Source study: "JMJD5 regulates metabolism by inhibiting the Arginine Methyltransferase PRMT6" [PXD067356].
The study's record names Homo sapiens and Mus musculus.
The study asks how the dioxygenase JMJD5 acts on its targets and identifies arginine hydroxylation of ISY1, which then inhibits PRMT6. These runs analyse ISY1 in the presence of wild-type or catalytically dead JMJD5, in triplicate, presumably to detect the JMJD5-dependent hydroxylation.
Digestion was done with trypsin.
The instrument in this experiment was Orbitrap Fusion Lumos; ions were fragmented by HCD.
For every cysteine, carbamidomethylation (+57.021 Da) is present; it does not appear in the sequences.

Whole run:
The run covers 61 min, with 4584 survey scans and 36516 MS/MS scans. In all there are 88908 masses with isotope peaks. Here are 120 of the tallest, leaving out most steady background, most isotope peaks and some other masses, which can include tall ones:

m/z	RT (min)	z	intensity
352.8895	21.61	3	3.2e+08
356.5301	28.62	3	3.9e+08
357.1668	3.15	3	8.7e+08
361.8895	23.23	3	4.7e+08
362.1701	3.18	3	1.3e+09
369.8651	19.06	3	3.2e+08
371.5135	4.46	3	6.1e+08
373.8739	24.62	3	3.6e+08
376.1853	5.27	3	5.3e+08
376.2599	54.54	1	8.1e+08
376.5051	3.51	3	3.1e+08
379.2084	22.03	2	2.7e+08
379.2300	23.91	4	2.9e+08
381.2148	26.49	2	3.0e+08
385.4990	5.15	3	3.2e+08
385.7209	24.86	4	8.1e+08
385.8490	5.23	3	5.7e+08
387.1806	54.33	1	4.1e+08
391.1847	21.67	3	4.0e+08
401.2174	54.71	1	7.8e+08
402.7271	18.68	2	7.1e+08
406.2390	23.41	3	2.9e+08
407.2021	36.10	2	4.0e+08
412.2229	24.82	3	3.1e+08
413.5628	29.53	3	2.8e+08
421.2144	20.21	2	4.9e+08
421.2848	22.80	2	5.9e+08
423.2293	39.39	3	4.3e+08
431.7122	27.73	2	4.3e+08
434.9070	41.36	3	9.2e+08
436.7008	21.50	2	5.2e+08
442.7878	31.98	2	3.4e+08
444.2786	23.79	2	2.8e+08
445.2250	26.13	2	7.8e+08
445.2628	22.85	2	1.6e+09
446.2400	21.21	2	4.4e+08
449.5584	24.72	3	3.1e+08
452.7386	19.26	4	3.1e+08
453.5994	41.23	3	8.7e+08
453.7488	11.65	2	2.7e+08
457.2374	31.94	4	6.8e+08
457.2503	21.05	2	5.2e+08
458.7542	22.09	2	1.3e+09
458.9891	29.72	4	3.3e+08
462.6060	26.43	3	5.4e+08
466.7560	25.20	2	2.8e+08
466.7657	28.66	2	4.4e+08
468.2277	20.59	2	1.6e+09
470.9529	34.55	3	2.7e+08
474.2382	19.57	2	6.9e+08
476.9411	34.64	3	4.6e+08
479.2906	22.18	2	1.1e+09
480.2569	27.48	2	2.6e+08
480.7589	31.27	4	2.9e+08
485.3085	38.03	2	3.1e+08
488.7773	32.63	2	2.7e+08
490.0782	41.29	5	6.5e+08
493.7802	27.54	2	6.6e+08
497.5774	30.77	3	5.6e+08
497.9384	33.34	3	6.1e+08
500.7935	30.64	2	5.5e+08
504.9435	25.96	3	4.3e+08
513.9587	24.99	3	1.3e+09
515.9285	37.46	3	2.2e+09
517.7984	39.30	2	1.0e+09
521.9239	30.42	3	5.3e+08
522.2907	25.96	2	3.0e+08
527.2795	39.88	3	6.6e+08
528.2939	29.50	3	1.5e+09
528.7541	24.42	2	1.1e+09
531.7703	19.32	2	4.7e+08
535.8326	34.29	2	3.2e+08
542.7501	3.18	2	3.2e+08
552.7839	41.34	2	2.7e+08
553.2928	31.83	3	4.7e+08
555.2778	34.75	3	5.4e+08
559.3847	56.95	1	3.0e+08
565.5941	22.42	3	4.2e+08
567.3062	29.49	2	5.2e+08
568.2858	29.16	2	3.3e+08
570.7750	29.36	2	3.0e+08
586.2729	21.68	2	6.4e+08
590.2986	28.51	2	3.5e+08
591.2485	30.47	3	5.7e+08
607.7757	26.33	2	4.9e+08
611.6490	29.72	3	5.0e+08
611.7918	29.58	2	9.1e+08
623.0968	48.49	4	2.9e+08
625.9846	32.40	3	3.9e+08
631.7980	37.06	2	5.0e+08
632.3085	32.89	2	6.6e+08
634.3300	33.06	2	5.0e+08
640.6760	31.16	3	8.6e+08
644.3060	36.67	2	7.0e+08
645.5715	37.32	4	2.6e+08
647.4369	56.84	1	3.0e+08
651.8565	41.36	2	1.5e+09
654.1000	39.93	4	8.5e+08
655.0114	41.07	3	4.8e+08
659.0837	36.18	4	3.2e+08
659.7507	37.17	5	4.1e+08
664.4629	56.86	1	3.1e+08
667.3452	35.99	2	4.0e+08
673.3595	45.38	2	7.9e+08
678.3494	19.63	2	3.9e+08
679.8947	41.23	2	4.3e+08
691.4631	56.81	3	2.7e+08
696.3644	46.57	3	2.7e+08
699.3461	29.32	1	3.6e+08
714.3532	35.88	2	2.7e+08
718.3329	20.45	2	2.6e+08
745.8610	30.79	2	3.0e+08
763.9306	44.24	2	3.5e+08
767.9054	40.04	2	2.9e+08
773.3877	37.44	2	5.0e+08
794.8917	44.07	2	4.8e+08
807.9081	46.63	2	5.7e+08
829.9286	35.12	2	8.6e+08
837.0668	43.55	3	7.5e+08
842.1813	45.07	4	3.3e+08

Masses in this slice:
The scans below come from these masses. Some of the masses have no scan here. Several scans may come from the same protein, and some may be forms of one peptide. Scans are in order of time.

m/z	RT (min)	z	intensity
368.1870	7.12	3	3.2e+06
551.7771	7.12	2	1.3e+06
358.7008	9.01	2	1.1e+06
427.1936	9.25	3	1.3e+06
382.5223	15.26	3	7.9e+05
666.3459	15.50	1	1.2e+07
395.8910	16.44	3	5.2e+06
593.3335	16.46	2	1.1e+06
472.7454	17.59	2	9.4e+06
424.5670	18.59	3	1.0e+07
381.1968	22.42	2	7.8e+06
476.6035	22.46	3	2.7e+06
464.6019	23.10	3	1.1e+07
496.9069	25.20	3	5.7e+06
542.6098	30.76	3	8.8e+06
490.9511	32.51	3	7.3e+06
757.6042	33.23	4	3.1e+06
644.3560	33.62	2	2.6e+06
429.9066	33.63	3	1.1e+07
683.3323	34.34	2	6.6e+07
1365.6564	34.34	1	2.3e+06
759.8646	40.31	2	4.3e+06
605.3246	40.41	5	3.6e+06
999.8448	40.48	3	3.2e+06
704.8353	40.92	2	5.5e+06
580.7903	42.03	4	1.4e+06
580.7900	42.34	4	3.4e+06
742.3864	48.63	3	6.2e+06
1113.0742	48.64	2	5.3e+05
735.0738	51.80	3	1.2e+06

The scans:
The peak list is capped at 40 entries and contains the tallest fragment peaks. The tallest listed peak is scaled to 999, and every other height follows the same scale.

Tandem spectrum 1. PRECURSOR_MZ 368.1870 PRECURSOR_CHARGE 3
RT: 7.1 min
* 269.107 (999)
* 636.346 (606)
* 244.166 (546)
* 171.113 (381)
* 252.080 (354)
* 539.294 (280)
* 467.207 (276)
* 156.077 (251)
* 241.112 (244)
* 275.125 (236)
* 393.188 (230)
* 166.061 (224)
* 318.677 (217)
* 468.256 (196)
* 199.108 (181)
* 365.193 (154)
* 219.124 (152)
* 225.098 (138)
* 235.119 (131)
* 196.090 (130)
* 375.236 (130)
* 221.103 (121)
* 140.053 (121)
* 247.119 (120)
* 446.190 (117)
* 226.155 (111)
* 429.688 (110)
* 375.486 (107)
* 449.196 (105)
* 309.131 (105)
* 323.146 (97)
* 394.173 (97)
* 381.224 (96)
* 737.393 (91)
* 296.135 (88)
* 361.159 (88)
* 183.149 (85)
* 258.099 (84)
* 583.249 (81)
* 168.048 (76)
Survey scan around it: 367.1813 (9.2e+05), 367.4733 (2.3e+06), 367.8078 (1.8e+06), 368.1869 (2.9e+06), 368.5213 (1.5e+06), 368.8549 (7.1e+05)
Best candidate: MHPTPASHPK
Est. probability: 0.99
From: Synergin gamma (SYNRG, Q9UMZ2)
Ion assignments: {"int PT-28": 171.11, "int PT": 199.11, "int SH": 225.10, "y(2)-18": 226.16, "int HP": 235.12, "a(2)": 241.11, "y(2)": 244.17, "b(2)": 269.11, "int ASH": 296.14, "y(6)^2+": 318.68, "y(3)": 381.22, "int PASH": 393.19, "b(4)-18": 449.20, "b(4)": 467.21, "y(4)": 468.26, "y(5)": 539.29, "y(6)": 636.35, "y(7)": 737.39}

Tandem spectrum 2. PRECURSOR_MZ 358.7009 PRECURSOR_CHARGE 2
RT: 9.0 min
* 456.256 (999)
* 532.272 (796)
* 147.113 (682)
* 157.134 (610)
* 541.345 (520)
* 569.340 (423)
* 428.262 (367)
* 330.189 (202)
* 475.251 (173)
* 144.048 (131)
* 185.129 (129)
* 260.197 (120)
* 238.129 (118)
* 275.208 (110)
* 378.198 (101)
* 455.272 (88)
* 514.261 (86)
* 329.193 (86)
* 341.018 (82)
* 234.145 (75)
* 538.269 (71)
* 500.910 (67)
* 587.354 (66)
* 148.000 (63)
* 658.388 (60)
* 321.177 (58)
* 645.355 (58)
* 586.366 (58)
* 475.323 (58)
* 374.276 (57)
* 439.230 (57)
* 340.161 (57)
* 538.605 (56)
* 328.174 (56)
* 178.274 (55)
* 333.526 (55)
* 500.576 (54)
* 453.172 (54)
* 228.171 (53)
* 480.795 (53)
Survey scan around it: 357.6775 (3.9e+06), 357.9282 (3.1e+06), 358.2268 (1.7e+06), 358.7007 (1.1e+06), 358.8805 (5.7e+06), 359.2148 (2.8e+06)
Best candidate: ALGPGSSK
Est. probability: 0.99
From: Synergin gamma (SYNRG, Q9UMZ2)
Ion assignments: {"y(1)": 147.11, "a(2)": 157.13, "b(2)": 185.13, "y(2)": 234.15, "y(5)^2+": 238.13, "y(3)": 321.18, "y(4)": 378.20, "y(5)": 475.25, "y(6)-18": 514.26, "y(6)": 532.27, "y(7)": 645.36}

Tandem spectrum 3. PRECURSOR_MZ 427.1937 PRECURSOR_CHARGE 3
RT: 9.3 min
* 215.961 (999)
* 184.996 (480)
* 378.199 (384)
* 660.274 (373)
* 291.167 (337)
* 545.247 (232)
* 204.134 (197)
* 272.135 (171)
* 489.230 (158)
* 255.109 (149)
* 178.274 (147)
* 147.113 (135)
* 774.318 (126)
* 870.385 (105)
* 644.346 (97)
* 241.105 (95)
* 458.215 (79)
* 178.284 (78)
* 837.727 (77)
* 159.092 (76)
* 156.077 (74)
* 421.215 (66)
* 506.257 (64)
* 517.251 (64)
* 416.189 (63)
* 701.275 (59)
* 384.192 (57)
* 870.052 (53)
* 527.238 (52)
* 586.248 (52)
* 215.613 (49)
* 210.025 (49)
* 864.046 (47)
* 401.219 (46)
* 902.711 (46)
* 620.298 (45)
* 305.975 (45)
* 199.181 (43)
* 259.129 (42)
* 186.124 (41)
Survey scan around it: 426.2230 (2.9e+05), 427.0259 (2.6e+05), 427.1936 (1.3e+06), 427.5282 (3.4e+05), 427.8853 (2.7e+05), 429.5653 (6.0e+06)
Best candidate: DRWSDNQSSGK
Est. probability: 0.99
From: Ribonuclease 3 (DROSHA, Q9NRR4)
Ion assignments: {"y(1)": 147.11, "imm W": 159.09, "y(2)-18": 186.12, "y(2)": 204.13, "b(2)-17": 255.11, "b(2)": 272.14, "y(3)": 291.17, "y(4)": 378.20, "b(3)": 458.22, "y(5)-17": 489.23, "y(5)": 506.26, "a(4)": 517.25, "b(4)-18": 527.24, "b(4)": 545.25, "y(6)": 620.30, "b(5)": 660.27, "b(6)": 774.32}

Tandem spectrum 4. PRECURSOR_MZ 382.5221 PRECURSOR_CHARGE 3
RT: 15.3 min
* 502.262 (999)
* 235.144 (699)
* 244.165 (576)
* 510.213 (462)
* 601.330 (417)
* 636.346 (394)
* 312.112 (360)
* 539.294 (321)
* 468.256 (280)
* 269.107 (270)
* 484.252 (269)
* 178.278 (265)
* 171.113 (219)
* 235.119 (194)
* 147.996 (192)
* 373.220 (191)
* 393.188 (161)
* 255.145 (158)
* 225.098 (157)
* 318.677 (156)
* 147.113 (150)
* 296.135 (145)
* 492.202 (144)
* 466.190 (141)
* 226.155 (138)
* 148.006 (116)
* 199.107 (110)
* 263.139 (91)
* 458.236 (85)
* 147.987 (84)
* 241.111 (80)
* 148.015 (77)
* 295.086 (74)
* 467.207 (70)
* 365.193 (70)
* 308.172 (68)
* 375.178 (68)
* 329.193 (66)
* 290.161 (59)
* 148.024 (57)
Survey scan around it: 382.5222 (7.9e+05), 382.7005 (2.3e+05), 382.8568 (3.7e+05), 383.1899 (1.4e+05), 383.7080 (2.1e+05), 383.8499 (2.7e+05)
Against scan 1, this peptide measures about 43.01 Da heavier. Recurring here: that scan's y(2), y(4), y(5), y(6) and y(6)^2+. Moved by the same mass: that scan's b(2) to 312.11, b(4) to 510.21.
Best candidate: (+43.01)-MHPTPASHPK
Est. probability: 0.85
Other candidates: something else 0.15
From: Synergin gamma (SYNRG, Q9UMZ2)
Ion assignments: {"y(1)": 147.11, "y(2)-18": 226.16, "y(2)": 244.17, "int ASH": 296.14, "b(2)": 312.11, "y(6)^2+": 318.68, "int PASH": 393.19, "y(4)": 468.26, "b(4)-18": 492.20, "b(4)": 510.21, "y(5)": 539.29, "y(6)": 636.35}

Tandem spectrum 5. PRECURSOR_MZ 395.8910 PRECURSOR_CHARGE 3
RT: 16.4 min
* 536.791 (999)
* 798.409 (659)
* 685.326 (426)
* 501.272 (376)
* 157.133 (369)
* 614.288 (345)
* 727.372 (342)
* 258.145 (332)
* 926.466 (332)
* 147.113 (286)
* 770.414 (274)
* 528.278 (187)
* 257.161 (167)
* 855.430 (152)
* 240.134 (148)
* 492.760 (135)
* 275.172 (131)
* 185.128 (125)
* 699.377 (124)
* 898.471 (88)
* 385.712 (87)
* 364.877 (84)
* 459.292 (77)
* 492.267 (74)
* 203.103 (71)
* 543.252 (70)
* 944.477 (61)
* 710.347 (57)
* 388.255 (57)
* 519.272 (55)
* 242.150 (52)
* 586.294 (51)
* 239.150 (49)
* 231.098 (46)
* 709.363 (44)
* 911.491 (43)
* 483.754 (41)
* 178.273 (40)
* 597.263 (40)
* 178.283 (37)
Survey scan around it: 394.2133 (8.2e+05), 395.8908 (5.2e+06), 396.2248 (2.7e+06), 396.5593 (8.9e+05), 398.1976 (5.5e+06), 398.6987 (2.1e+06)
Best candidate: LAQREEALQK
Est. probability: 0.99
From: Ribonuclease 3 (DROSHA, Q9NRR4)
Ion assignments: {"y(1)": 147.11, "a(2)": 157.13, "b(2)": 185.13, "int LQ": 242.15, "y(2)-18": 257.16, "y(2)-17": 258.15, "y(2)": 275.17, "y(3)": 388.26, "y(4)": 459.29, "y(8)-18^2+": 492.27, "y(8)-17^2+": 492.76, "y(8)^2+": 501.27, "y(9)-17^2+": 528.28, "y(9)^2+": 536.79, "int QREE": 543.25, "a(6)": 699.38, "b(6)-18": 709.36, "b(6)-17": 710.35, "b(6)": 727.37, "a(7)": 770.41, "b(7)": 798.41, "b(8)": 911.49}

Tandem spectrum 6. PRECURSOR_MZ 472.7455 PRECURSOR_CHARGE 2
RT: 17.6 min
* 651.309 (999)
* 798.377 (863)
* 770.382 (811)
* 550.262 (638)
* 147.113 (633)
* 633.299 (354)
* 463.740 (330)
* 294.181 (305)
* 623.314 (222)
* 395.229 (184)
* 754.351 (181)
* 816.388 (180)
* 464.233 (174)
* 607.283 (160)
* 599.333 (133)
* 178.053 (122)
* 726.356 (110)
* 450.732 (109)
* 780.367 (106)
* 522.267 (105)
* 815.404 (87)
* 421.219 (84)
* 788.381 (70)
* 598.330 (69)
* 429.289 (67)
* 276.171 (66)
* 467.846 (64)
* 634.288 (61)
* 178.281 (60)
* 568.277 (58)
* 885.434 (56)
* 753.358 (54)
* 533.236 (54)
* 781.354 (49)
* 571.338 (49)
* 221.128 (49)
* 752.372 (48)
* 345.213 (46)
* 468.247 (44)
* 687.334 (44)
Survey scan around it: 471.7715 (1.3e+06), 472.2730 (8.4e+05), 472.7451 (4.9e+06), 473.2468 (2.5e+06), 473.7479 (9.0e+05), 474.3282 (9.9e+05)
Best candidate: RTYETFK
Est. probability: 0.99
From: Transcription factor p65 (RELA, Q04206)
Ion assignments: {"y(1)": 147.11, "y(2)-18": 276.17, "y(2)": 294.18, "y(3)": 395.23, "b(3)": 421.22, "precursor-18^2+": 463.74, "precursor-17^2+": 464.23, "a(4)": 522.27, "b(4)-17": 533.24, "b(4)": 550.26, "a(5)": 623.31, "b(5)-18": 633.30, "b(5)-17": 634.29, "b(5)": 651.31, "y(5)": 687.33, "a(6)": 770.38, "b(6)-18": 780.37, "b(6)-17": 781.35, "y(6)": 788.38, "b(6)": 798.38}

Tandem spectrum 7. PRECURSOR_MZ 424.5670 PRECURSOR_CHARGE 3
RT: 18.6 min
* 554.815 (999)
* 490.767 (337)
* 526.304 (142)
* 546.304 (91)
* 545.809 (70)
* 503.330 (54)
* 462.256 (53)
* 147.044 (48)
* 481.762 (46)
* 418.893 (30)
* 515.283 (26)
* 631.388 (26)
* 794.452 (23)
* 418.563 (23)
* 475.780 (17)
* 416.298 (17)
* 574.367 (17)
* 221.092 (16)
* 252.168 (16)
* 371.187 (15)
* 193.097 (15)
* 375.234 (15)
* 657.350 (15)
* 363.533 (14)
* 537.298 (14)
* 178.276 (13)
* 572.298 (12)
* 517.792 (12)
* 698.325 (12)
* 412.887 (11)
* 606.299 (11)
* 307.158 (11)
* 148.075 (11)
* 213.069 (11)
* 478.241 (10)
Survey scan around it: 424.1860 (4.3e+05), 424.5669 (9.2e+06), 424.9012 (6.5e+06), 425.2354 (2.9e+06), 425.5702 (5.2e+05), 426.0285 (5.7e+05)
Best candidate: YGTRYGASLRK
Est. probability: 0.99
From: Large ribosomal subunit protein eL43 (RPL37A, P61513)
Ion assignments: {"a(2)": 193.10, "b(2)": 221.09, "y(4)^2+": 252.17, "y(3)": 416.30, "precursor-18^3+": 418.56, "precursor-17^3+": 418.89, "y(8)^2+": 475.78, "b(4)": 478.24, "y(4)": 503.33, "y(9)-17^2+": 517.79, "y(9)^2+": 526.30, "y(10)-18^2+": 545.81, "y(10)-17^2+": 546.30, "y(10)^2+": 554.82, "y(5)": 574.37, "y(6)": 631.39, "b(6)": 698.33, "y(7)": 794.45}

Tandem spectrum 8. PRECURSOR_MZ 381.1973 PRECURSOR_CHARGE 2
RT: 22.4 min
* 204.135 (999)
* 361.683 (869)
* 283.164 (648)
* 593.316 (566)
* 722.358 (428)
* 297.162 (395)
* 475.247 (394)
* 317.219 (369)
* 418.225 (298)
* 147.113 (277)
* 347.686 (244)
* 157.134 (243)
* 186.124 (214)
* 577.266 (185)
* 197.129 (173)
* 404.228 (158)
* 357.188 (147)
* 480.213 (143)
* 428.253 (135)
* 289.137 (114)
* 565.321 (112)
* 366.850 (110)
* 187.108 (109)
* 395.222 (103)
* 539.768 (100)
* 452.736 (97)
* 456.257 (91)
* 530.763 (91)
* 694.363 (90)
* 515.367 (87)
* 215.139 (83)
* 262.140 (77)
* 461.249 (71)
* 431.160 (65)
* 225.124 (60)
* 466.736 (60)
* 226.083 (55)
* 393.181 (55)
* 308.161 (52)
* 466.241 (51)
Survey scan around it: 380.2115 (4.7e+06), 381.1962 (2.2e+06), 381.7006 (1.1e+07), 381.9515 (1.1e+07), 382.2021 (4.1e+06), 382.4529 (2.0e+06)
Best candidate: ALPSMDK
Est. probability: 0.90
From: Synergin gamma (SYNRG, Q9UMZ2)
Ion assignments: {"y(1)": 147.11, "a(2)": 157.13, "y(2)": 262.14, "y(5)^2+": 289.14, "y(3)": 393.18, "y(4)": 480.21, "y(5)": 577.27}

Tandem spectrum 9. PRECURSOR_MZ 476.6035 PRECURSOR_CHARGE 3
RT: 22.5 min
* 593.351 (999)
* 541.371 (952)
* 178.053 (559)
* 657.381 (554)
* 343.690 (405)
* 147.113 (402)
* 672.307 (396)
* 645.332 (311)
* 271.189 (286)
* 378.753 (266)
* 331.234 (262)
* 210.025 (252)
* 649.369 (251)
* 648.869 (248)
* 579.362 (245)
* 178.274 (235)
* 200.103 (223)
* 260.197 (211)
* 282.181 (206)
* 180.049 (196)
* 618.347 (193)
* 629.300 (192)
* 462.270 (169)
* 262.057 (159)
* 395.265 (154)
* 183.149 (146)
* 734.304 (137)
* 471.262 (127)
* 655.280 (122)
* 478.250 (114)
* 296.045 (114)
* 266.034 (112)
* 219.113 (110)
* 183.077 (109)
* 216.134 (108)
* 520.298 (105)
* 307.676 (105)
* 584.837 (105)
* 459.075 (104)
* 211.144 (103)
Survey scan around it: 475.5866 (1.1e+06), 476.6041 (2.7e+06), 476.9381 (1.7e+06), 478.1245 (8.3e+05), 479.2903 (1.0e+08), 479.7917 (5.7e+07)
Best candidate: unassigned

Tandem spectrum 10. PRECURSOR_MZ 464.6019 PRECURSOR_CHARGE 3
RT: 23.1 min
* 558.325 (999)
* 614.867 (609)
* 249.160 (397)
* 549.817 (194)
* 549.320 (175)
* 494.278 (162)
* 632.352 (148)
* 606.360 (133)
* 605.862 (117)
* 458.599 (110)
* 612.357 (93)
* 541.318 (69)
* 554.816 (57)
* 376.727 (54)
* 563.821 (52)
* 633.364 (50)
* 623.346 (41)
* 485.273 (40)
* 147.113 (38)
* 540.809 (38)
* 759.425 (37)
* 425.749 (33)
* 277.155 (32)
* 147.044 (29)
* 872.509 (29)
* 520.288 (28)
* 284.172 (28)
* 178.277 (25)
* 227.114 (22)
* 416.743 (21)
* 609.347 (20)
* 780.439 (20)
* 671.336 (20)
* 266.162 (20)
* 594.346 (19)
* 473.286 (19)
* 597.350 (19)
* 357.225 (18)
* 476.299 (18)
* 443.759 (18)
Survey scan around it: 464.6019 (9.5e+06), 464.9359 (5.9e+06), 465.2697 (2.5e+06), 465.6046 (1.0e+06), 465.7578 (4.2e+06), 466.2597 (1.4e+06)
Best candidate: YISRLFATRHK
Est. probability: 0.99
From: Tyrosine-protein phosphatase non-receptor type 14 (PTPN14, Q15678)
Ion assignments: {"y(1)": 147.11, "a(2)": 249.16, "y(2)-18": 266.16, "b(2)": 277.16, "y(2)": 284.17, "int ISR": 357.23, "precursor-18^3+": 458.60, "b(4)": 520.29, "y(4)": 541.32, "y(9)-18^2+": 549.32, "y(9)-17^2+": 549.82, "b(9)^2+": 554.82, "y(9)^2+": 558.33, "y(5)-18": 594.35, "y(10)-18^2+": 605.86, "y(10)-17^2+": 606.36, "y(5)": 612.36, "y(10)^2+": 614.87, "b(10)^2+": 623.35, "y(6)": 759.43, "b(6)": 780.44, "y(7)": 872.51}

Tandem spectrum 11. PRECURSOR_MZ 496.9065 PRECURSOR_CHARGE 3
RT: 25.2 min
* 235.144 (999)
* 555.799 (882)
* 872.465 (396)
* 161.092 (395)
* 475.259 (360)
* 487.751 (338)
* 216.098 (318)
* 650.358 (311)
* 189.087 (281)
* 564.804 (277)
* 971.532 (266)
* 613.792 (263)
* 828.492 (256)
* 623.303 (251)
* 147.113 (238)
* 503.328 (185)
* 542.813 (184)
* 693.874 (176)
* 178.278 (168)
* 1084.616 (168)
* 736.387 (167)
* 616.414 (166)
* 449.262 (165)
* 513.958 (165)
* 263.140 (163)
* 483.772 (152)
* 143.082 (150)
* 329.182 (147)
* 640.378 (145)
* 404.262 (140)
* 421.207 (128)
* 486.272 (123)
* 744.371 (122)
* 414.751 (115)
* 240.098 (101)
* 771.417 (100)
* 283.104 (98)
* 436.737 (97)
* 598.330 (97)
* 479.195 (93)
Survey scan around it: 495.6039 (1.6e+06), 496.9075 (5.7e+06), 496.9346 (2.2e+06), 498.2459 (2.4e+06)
Best candidate: YVSGSS(+79.97)PDLVTRK
Est. probability: 0.95
From: Tyrosine-protein phosphatase non-receptor type 14 (PTPN14, Q15678)
Ion assignments: {"y(1)": 147.11, "a(2)": 235.14, "b(2)": 263.14, "y(3)": 404.26, "y(7)^2+": 414.75, "y(8)-98^2+": 449.26, "y(4)": 503.33, "y(11)-98^2+": 564.80, "y(11)^2+": 613.79, "y(5)": 616.41, "y(7)": 828.49}

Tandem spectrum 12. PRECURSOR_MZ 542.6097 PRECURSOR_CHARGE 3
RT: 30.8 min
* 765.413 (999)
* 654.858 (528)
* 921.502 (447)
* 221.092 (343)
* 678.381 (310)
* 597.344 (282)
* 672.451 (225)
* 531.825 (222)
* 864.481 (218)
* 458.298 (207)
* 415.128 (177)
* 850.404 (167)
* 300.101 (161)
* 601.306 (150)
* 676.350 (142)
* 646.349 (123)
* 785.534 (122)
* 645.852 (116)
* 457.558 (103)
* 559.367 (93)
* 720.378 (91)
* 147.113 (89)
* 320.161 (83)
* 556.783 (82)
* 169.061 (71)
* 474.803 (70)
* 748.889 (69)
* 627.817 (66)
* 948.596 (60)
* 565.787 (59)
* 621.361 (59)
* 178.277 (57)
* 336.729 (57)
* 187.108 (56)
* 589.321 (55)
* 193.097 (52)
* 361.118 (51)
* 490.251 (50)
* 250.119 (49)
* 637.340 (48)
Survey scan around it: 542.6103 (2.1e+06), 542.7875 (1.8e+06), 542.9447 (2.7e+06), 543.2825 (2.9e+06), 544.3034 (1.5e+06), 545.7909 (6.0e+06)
Best candidate: EGMDMNYIIQRKK
Est. probability: 0.99
From: SAP30-binding protein (SAP30BP, Q9UHR5)
Ion assignments: {"y(1)": 147.11, "b(2)-18": 169.06, "b(3)-18": 300.10, "y(5)^2+": 336.73, "int DMN": 361.12, "b(4)-18": 415.13, "y(7)^2+": 474.80, "y(8)^2+": 531.83, "y(4)": 559.37, "y(9)^2+": 597.34, "y(10)-18^2+": 645.85, "y(10)-17^2+": 646.35, "y(10)^2+": 654.86, "y(5)": 672.45, "y(11)^2+": 720.38, "y(12)^2+": 748.89, "y(6)": 785.53, "y(7)": 948.60}

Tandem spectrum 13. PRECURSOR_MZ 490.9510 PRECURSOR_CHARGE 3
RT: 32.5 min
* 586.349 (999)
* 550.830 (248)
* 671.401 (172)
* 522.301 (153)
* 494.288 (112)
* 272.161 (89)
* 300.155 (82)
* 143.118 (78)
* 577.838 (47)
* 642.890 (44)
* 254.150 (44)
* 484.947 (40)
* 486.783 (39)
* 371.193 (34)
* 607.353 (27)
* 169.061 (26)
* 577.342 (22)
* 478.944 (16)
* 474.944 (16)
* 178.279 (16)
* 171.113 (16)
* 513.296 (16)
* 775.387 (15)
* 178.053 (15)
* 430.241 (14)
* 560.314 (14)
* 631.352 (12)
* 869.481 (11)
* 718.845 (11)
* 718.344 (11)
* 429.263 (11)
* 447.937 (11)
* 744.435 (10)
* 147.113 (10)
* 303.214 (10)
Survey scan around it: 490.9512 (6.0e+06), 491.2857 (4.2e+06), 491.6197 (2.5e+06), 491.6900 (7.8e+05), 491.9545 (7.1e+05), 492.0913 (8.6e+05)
Best candidate: (+42.01)-SGIALSRLAQERK
Est. probability: 0.99
From: SUMO-conjugating enzyme UBC9 (UBE2I, P63279)
Ion assignments: {"int GI-28": 143.12, "y(1)": 147.11, "b(2)-18": 169.06, "int GI": 171.11, "a(3)": 272.16, "b(3)": 300.16, "y(2)": 303.21, "b(4)": 371.19, "y(12)^3+": 447.94, "precursor-18^3+": 484.95, "y(8)^2+": 494.29, "y(9)^2+": 550.83, "y(4)": 560.31, "y(10)-18^2+": 577.34, "y(10)-17^2+": 577.84, "y(10)^2+": 586.35, "y(5)": 631.35, "y(11)^2+": 642.89, "y(12)^2+": 671.40, "y(6)": 744.44}

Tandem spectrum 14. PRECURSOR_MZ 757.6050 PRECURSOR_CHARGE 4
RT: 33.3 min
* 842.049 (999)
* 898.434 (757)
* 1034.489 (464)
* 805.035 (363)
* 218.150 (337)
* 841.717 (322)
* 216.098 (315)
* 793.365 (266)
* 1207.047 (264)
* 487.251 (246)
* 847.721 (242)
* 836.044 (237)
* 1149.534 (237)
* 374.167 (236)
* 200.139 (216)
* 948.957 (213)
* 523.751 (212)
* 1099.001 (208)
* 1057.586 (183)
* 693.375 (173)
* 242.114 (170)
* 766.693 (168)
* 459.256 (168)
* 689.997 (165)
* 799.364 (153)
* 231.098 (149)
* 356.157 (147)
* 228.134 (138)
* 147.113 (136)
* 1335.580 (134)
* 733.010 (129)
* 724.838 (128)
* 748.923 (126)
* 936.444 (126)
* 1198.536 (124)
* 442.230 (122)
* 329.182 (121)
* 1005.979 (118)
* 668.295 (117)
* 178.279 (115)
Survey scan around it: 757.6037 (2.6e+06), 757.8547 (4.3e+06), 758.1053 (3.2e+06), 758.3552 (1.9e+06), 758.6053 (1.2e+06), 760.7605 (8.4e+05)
Best candidate: ASTNIQDTEGNTPLHLACDEERVEEAK
Est. probability: 0.99
From: 26S proteasome non-ATPase regulatory subunit 10 (PSMD10, O75832)
Ion assignments: {"y(1)": 147.11, "y(2)-18": 200.14, "int TN": 216.10, "y(2)": 218.15, "int NI": 228.13, "int TE": 231.10, "b(3)-18": 242.11, "y(3)-18": 329.18, "b(4)-18": 356.16, "b(4)": 374.17, "a(5)": 459.26, "b(5)": 487.25, "y(11)^2+": 668.30, "y(18)^3+": 690.00, "y(12)^2+": 724.84, "y(19)^3+": 733.01, "y(20)^3+": 766.69, "y(13)^2+": 793.37, "y(21)^3+": 805.04, "y(22)^3+": 847.72, "y(15)^2+": 898.43, "y(16)^2+": 948.96, "y(17)^2+": 1005.98, "y(18)^2+": 1034.49, "y(19)^2+": 1099.00, "y(20)^2+": 1149.53, "y(21)-17^2+": 1198.54, "y(21)^2+": 1207.05, "y(11)": 1335.58}

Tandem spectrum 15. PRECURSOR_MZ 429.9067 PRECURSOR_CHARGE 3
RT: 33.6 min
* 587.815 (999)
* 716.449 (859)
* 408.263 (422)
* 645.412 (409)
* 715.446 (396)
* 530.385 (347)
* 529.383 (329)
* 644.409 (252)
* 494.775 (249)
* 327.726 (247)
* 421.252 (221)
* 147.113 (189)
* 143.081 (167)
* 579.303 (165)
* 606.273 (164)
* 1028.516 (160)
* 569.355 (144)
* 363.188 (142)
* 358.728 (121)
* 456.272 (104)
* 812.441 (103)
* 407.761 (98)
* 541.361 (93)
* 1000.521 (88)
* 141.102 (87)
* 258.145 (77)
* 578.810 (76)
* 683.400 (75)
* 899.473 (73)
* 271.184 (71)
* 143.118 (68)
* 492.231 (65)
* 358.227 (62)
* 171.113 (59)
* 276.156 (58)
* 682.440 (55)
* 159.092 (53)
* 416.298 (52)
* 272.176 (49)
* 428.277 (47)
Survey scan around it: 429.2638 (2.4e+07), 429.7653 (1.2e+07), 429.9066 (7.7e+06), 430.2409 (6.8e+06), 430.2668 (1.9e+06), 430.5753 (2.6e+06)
Best candidate: LWRLLNESEK
Est. probability: 0.99
From: Transcription factor SOX-9 (SOX9, P48436)
Ion assignments: {"y(1)": 147.11, "imm W": 159.09, "y(2)-18": 258.15, "a(2)": 272.18, "y(2)": 276.16, "y(3)": 363.19, "a(3)": 428.28, "b(3)": 456.27, "y(4)": 492.23, "y(8)^2+": 494.78, "a(4)": 541.36, "b(4)": 569.36, "y(9)-18^2+": 578.81, "y(9)-17^2+": 579.30, "y(9)^2+": 587.82, "y(5)": 606.27, "b(5)": 682.44}

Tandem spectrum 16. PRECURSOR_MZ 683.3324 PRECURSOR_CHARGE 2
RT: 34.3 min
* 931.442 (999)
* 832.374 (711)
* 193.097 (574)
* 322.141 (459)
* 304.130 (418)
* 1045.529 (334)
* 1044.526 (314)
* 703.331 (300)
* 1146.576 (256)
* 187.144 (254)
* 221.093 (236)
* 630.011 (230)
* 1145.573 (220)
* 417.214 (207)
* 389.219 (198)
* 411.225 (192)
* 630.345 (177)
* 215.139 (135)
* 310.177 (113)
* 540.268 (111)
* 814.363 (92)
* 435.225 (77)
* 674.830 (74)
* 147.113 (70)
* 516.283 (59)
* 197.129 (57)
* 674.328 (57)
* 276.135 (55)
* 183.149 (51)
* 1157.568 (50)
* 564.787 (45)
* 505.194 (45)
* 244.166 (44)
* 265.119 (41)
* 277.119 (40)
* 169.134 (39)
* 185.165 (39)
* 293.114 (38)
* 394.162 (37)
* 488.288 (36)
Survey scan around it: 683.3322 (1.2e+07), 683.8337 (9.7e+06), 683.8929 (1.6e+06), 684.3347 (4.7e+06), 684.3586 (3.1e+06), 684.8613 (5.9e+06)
Best candidate: GYTLVEYETYK
Est. probability: 0.99
From: RNA-binding protein 8A (RBM8A, Q9Y5S9)
Ion assignments: {"y(1)": 147.11, "int TL-28": 187.14, "a(2)": 193.10, "int TL-18": 197.13, "int TL": 215.14, "b(2)": 221.09, "int YT": 265.12, "int EY": 293.11, "b(3)-18": 304.13, "y(2)": 310.18, "b(3)": 322.14, "int YET": 394.16, "y(3)": 411.23, "b(4)-18": 417.21, "b(4)": 435.23, "b(5)-18": 516.28, "y(4)": 540.27, "precursor-18^2+": 674.33, "precursor-18^2+ M+1": 674.83, "y(5)": 703.33, "y(6)-18": 814.36, "y(6)": 832.37, "y(7)": 931.44, "y(8)": 1044.53, "y(8) M+1": 1045.53, "y(9)": 1145.57, "y(9) M+1": 1146.58}

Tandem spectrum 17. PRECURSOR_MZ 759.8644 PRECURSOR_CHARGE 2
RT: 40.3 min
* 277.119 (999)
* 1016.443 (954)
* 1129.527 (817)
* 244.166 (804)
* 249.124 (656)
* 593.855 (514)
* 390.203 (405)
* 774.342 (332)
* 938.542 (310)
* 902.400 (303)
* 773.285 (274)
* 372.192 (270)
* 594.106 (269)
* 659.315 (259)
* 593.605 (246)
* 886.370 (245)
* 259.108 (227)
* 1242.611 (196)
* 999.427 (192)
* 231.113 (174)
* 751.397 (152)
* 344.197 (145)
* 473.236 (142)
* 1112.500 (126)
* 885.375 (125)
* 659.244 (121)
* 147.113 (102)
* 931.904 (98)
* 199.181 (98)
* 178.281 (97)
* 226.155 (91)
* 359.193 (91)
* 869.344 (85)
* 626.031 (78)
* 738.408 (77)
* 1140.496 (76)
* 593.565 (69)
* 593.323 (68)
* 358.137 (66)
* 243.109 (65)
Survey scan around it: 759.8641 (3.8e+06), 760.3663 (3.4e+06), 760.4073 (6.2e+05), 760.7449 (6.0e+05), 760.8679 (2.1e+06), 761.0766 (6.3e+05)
Best candidate: EFILNQDWNDPK
Est. probability: 0.99
From: Ribonuclease 3 (DROSHA, Q9NRR4)
Ion assignments: {"y(1)": 147.11, "y(2)-18": 226.16, "int NQ": 243.11, "y(2)": 244.17, "a(2)": 249.12, "b(2)-18": 259.11, "b(2)": 277.12, "int NQD": 358.14, "y(3)": 359.19, "b(3)-18": 372.19, "b(3)": 390.20, "y(4)": 473.24, "y(5)": 659.32, "y(6)": 774.34, "y(7)-17": 885.38, "y(7)": 902.40, "y(8)": 1016.44, "y(9)-17": 1112.50, "y(9)": 1129.53, "y(10)": 1242.61}

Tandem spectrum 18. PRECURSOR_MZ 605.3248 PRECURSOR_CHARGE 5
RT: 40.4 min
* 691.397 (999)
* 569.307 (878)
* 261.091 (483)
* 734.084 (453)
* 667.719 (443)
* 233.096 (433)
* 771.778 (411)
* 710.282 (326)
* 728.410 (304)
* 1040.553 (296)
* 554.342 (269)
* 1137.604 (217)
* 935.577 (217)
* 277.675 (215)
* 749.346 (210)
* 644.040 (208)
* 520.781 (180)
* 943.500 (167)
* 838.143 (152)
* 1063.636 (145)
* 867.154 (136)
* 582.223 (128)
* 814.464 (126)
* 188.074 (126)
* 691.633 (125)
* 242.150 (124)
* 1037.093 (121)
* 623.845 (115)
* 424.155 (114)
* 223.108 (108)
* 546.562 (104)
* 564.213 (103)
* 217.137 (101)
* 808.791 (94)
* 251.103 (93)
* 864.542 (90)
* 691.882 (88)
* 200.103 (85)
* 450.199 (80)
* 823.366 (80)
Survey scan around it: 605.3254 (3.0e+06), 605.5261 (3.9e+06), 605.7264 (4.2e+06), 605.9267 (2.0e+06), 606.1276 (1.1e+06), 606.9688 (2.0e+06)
Best candidate: MEYSAQLQAALARIPNKPPPEYPGPRK
Est. probability: 0.99
From: Tyrosine-protein phosphatase non-receptor type 14 (PTPN14, Q15678)
Ion assignments: {"int AQ": 200.10, "int YS-28": 223.11, "a(2)": 233.10, "int QL": 242.15, "int YS": 251.10, "b(2)": 261.09, "y(5)^2+": 277.68, "b(3)": 424.16, "int YSAQ": 450.20, "y(9)^2+": 520.78, "y(5)": 554.34, "b(5)-18": 564.21, "y(10)^2+": 569.31, "b(5)": 582.22, "y(17)^3+": 644.04, "y(18)^3+": 667.72, "y(19)^3+": 691.40, "b(6)": 710.28, "y(20)^3+": 734.08, "y(21)^3+": 771.78, "y(22)^3+": 814.46, "b(7)": 823.37, "y(23)^3+": 838.14, "y(24)^3+": 867.15, "y(8)": 943.50, "y(9)": 1040.55, "y(10)": 1137.60}

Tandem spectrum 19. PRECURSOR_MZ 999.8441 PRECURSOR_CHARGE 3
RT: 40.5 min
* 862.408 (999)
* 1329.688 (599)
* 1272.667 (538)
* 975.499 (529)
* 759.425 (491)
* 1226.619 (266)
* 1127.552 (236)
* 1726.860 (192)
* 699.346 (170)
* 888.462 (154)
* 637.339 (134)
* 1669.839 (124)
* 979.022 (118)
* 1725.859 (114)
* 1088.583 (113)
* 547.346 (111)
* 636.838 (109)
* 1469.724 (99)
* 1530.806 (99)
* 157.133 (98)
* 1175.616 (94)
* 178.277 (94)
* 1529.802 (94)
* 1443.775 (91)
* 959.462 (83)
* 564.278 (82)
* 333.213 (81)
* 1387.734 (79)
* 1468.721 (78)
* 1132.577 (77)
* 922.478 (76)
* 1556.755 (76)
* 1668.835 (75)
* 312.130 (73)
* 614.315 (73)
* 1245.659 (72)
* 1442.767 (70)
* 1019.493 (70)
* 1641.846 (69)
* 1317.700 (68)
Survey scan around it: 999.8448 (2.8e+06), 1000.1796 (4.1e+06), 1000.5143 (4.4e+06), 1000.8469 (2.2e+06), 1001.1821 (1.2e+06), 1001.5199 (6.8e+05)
Best candidate: AISMSRTDPPAVNGASLGPSISEPDLTSVK
Est. probability: 0.99
From: Tyrosine-protein phosphatase non-receptor type 14 (PTPN14, Q15678)
Ion assignments: {"a(2)": 157.13, "y(3)": 333.21, "y(5)": 547.35, "b(11)^2+": 564.28, "y(12)^2+": 636.84, "y(12)^2+ M+1": 637.34, "b(14)^2+": 699.35, "y(7)": 759.43, "b(8)": 862.41, "y(8)": 888.46, "b(9)": 959.46, "y(9)": 975.50, "y(10)": 1088.58, "b(11)": 1127.55, "y(11)": 1175.62, "b(12)": 1226.62, "y(12)": 1272.67, "y(13)": 1329.69, "y(14)": 1442.77, "y(14) M+1": 1443.78, "b(15)": 1468.72, "b(15) M+1": 1469.72, "y(15)": 1529.80, "y(15) M+1": 1530.81, "b(17)": 1668.84, "b(17) M+1": 1669.84, "b(18)": 1725.86, "b(18) M+1": 1726.86}

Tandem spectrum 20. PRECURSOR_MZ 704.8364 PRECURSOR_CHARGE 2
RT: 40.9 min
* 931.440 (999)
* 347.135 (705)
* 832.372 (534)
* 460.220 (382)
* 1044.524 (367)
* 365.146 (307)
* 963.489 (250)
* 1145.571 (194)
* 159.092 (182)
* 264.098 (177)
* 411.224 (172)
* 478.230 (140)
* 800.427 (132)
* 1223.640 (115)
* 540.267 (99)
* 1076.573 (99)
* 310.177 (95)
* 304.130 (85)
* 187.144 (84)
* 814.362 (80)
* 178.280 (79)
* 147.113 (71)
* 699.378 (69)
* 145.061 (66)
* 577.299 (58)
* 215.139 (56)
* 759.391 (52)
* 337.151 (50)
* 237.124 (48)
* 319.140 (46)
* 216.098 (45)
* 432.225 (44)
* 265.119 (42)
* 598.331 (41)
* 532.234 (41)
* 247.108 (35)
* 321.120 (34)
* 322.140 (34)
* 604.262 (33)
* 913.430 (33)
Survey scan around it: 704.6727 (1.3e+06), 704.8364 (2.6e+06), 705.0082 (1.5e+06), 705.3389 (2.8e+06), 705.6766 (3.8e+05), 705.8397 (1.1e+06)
Relative to scan 16, this peptide measures about 43.01 Da heavier. The peaks in common include scan 16's y(1), y(2), y(3), y(4), y(6), y(7), y(8) and y(9). Moved by the same mass: scan 16's b(2) to 264.10, b(3) to 365.15, b(4) to 478.23.
Best candidate: (+43.01)-GYTLVEYETYK
Est. probability: 0.85
Other candidates: something else 0.15
From: RNA-binding protein 8A (RBM8A, Q9Y5S9)
Ion assignments: {"y(1)": 147.11, "int TL-28": 187.14, "int TL": 215.14, "int YT-28": 237.12, "int YT-18": 247.11, "b(2)": 264.10, "int YT": 265.12, "y(2)": 310.18, "a(3)": 337.15, "b(3)-18": 347.14, "b(3)": 365.15, "y(3)": 411.22, "b(4)-18": 460.22, "b(4)": 478.23, "y(4)": 540.27, "b(5)": 577.30, "y(6)-18": 814.36, "y(6)": 832.37, "y(7)-18": 913.43, "y(7)": 931.44, "y(8)": 1044.52, "y(9)": 1145.57}

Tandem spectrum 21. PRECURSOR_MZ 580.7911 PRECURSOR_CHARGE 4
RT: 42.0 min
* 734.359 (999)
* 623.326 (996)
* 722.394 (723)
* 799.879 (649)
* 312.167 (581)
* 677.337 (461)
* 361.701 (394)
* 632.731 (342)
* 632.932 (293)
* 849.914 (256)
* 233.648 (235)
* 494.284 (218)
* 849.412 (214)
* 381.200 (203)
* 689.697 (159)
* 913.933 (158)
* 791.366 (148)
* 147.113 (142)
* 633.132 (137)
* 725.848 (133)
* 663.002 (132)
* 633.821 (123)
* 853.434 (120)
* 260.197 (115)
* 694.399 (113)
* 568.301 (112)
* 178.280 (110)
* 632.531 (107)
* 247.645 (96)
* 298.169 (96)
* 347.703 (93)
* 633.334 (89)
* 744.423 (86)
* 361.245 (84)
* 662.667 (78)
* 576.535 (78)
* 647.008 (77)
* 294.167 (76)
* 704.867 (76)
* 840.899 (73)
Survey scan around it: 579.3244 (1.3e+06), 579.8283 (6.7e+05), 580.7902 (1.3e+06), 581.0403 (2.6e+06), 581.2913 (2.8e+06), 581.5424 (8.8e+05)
Best candidate: RHSLEVMNSMVRGMEAMTLK
Est. probability: 0.99
From: Tyrosine-protein phosphatase non-receptor type 14 (PTPN14, Q15678)
Ion assignments: {"y(1)": 147.11, "b(4)^2+": 247.65, "y(2)": 260.20, "b(2)": 294.17, "b(5)^2+": 312.17, "y(3)": 361.25, "b(6)^2+": 361.70, "b(3)": 381.20, "b(4)": 494.28, "y(10)^2+": 568.30, "precursor-17^4+": 576.54, "b(5)": 623.33, "y(11)^2+": 633.82, "y(12)^2+": 677.34, "a(6)": 694.40, "b(6)": 722.39, "y(13)-17^2+": 725.85, "y(13)^2+": 734.36, "y(14)-17^2+": 791.37, "y(14)^2+": 799.88, "y(15)-17^2+": 840.90, "y(15)^2+": 849.41, "y(15)^2+ M+1": 849.91, "b(7)": 853.43, "y(16)^2+": 913.93}

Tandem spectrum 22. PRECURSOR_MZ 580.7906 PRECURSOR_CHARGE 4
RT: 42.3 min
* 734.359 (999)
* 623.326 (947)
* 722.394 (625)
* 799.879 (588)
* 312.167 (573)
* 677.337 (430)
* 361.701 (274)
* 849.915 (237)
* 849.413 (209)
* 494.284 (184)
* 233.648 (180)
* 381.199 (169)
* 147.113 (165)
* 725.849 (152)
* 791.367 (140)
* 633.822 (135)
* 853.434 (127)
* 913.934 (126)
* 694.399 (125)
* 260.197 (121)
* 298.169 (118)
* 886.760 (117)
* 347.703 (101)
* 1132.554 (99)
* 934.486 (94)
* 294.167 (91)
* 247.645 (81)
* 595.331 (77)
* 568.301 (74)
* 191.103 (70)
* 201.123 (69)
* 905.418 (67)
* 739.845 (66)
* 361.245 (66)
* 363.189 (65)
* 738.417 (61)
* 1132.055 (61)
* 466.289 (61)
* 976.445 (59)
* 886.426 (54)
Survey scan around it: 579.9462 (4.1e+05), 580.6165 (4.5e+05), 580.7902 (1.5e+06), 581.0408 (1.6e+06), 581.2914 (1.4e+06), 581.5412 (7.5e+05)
The same precursor as scan 21 and at about the same time. Recurring here: that scan's y(3), y(10)^2+, y(11)^2+, y(12)^2+, y(13)^2+, y(14)^2+, y(15)^2+ and y(16)^2+.
Best candidate: RHSLEVMNSMVRGMEAMTLK
Est. probability: 0.99
From: Tyrosine-protein phosphatase non-receptor type 14 (PTPN14, Q15678)
Ion assignments: {"y(1)": 147.11, "b(3)^2+": 191.10, "int SL": 201.12, "b(4)^2+": 247.65, "y(2)": 260.20, "b(2)": 294.17, "b(5)^2+": 312.17, "y(3)": 361.25, "b(6)^2+": 361.70, "b(3)-18": 363.19, "b(3)": 381.20, "a(4)": 466.29, "b(4)": 494.28, "y(10)^2+": 568.30, "a(5)": 595.33, "b(5)": 623.33, "y(11)^2+": 633.82, "y(12)^2+": 677.34, "a(6)": 694.40, "b(6)": 722.39, "y(13)-17^2+": 725.85, "y(13)^2+": 734.36, "y(14)-17^2+": 791.37, "y(14)^2+": 799.88, "y(15)^2+": 849.41, "y(15)^2+ M+1": 849.92, "b(7)": 853.43, "y(16)-17^2+": 905.42, "y(16)^2+": 913.93}

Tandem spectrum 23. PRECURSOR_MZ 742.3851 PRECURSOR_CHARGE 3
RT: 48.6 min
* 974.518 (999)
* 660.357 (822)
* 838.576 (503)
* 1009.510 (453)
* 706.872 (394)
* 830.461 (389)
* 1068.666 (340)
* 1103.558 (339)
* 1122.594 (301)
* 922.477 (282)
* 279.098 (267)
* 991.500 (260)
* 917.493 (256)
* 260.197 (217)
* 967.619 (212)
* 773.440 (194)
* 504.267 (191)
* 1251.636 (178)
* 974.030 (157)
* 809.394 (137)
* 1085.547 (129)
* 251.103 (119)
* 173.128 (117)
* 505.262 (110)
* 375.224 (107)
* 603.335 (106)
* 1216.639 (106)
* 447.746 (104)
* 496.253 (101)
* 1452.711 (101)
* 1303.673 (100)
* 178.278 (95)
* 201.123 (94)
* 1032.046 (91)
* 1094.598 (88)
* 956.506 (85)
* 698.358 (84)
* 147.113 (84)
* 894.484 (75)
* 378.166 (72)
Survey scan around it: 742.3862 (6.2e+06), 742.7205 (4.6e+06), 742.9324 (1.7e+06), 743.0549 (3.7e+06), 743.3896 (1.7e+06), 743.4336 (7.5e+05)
Best candidate: YDVFRQLSLEGSGLGVEDLK
Est. probability: 0.99
From: Synergin gamma (SYNRG, Q9UMZ2)
Ion assignments: {"y(1)": 147.11, "int LS-28": 173.13, "int LS": 201.12, "a(2)": 251.10, "y(2)": 260.20, "b(2)": 279.10, "y(3)": 375.22, "b(3)": 378.17, "b(8)-18^2+": 496.25, "y(4)": 504.27, "b(8)^2+": 505.26, "y(5)": 603.34, "y(6)": 660.36, "y(7)": 773.44, "b(6)": 809.39, "y(8)": 830.46, "a(7)": 894.48, "y(9)": 917.49, "b(7)": 922.48, "y(10)-18": 956.51, "y(18)^2+": 974.03, "y(10)": 974.52, "b(8)-18": 991.50, "b(8)": 1009.51, "y(11)-18": 1085.55, "a(9)": 1094.60, "y(11)": 1103.56, "b(9)": 1122.59, "y(12)": 1216.64, "b(10)": 1251.64, "y(13)": 1303.67, "b(13)": 1452.71}

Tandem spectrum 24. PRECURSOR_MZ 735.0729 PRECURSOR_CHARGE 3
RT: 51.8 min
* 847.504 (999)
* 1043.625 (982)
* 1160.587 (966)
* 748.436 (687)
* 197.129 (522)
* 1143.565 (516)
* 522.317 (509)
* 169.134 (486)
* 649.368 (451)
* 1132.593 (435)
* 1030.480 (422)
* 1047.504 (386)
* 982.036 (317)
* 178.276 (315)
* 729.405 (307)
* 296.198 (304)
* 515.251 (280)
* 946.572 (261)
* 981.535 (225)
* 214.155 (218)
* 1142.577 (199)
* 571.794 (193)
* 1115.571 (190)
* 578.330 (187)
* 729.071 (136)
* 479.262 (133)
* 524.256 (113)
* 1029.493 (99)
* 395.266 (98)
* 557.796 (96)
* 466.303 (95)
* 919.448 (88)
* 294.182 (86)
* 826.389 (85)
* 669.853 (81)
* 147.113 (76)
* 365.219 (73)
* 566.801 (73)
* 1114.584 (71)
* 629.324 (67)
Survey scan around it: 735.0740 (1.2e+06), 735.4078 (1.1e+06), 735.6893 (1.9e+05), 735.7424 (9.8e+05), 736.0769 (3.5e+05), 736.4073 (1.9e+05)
Best candidate: QIENARMFGIPVVVAVNAFK
Est. probability: 0.99
From: C-1-tetrahydrofolate synthase, cytoplasmic (MTHFD1, P11586)
Ion assignments: {"y(1)": 147.11, "int PV-28": 169.13, "int PV": 197.13, "a(2)": 214.16, "y(2)": 294.18, "int PVV": 296.20, "y(3)": 365.22, "int PVVV": 395.27, "int PVVVA": 466.30, "y(4)": 479.26, "b(9)-18^2+": 515.25, "y(10)^2+": 522.32, "b(9)^2+": 524.26, "b(10)-18^2+": 571.79, "y(5)": 578.33, "b(11)^2+": 629.32, "y(6)": 649.37, "b(12)-18^2+": 669.85, "precursor-18^3+": 729.07, "precursor-17^3+": 729.41, "y(7)": 748.44, "b(7)-17": 826.39, "y(8)": 847.50, "y(9)": 946.57, "y(18)^2+": 981.54, "y(18)^2+ M+1": 982.04, "b(9)-18": 1029.49, "b(9)-17": 1030.48, "y(10)": 1043.63, "b(9)": 1047.50, "a(10)": 1132.59, "b(10)-18": 1142.58, "b(10)-17": 1143.57, "b(10)": 1160.59}

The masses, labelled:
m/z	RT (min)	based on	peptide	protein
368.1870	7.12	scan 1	MHPTPASHPK	SYNRG
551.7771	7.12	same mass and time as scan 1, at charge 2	MHPTPASHPK	SYNRG
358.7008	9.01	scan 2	ALGPGSSK	SYNRG
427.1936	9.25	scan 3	DRWSDNQSSGK	DROSHA
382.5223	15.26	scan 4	(+43.01)-MHPTPASHPK	SYNRG
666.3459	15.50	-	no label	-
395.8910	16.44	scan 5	LAQREEALQK	DROSHA
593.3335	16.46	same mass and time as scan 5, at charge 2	LAQREEALQK	DROSHA
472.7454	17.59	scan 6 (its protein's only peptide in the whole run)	RTYETFK	RELA (rests on one peptide)
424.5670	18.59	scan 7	YGTRYGASLRK	RPL37A
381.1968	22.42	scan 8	ALPSMDK	SYNRG
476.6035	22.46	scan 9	no label	-
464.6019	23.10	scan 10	YISRLFATRHK	PTPN14
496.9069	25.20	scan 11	YVSGSS(+79.97)PDLVTRK	PTPN14
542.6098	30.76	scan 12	EGMDMNYIIQRKK	SAP30BP
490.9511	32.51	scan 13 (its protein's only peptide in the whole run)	(+42.01)-SGIALSRLAQERK	UBE2I (rests on one peptide)
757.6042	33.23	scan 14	ASTNIQDTEGNTPLHLACDEERVEEAK	PSMD10
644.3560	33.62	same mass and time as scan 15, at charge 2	LWRLLNESEK	SOX9
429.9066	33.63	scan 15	LWRLLNESEK	SOX9
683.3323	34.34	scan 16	GYTLVEYETYK	RBM8A
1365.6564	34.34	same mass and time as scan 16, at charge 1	GYTLVEYETYK	RBM8A
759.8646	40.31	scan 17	EFILNQDWNDPK	DROSHA
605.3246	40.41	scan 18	MEYSAQLQAALARIPNKPPPEYPGPRK	PTPN14
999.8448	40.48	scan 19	AISMSRTDPPAVNGASLGPSISEPDLTSVK	PTPN14
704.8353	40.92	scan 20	(+43.01)-GYTLVEYETYK	RBM8A
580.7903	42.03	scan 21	RHSLEVMNSMVRGMEAMTLK	PTPN14
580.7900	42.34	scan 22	RHSLEVMNSMVRGMEAMTLK	PTPN14
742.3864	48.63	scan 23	YDVFRQLSLEGSGLGVEDLK	SYNRG
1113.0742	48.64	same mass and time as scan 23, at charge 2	YDVFRQLSLEGSGLGVEDLK	SYNRG
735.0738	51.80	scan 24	QIENARMFGIPVVVAVNAFK	MTHFD1

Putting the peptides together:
- Scans 1, 2, 4, 8 and 23: 4 peptides of Synergin gamma (SYNRG, Q9UMZ2). These scans cover residues 185-194, 229-236, 507-513 and 745-764 of its 1314 residues.
- Scans 3, 5 and 17: 3 peptides of Ribonuclease 3 (DROSHA, Q9NRR4). These scans cover residues 370-380, 818-827 and 1251-1262 of its 1374 residues.
- Scans 10, 11, 18, 19, 21 and 22: 5 peptides of Tyrosine-protein phosphatase non-receptor type 14 (PTPN14, Q15678). These scans cover residues 290-300, 589-601, 640-659, 731-757 and 788-817 of its 1187 residues.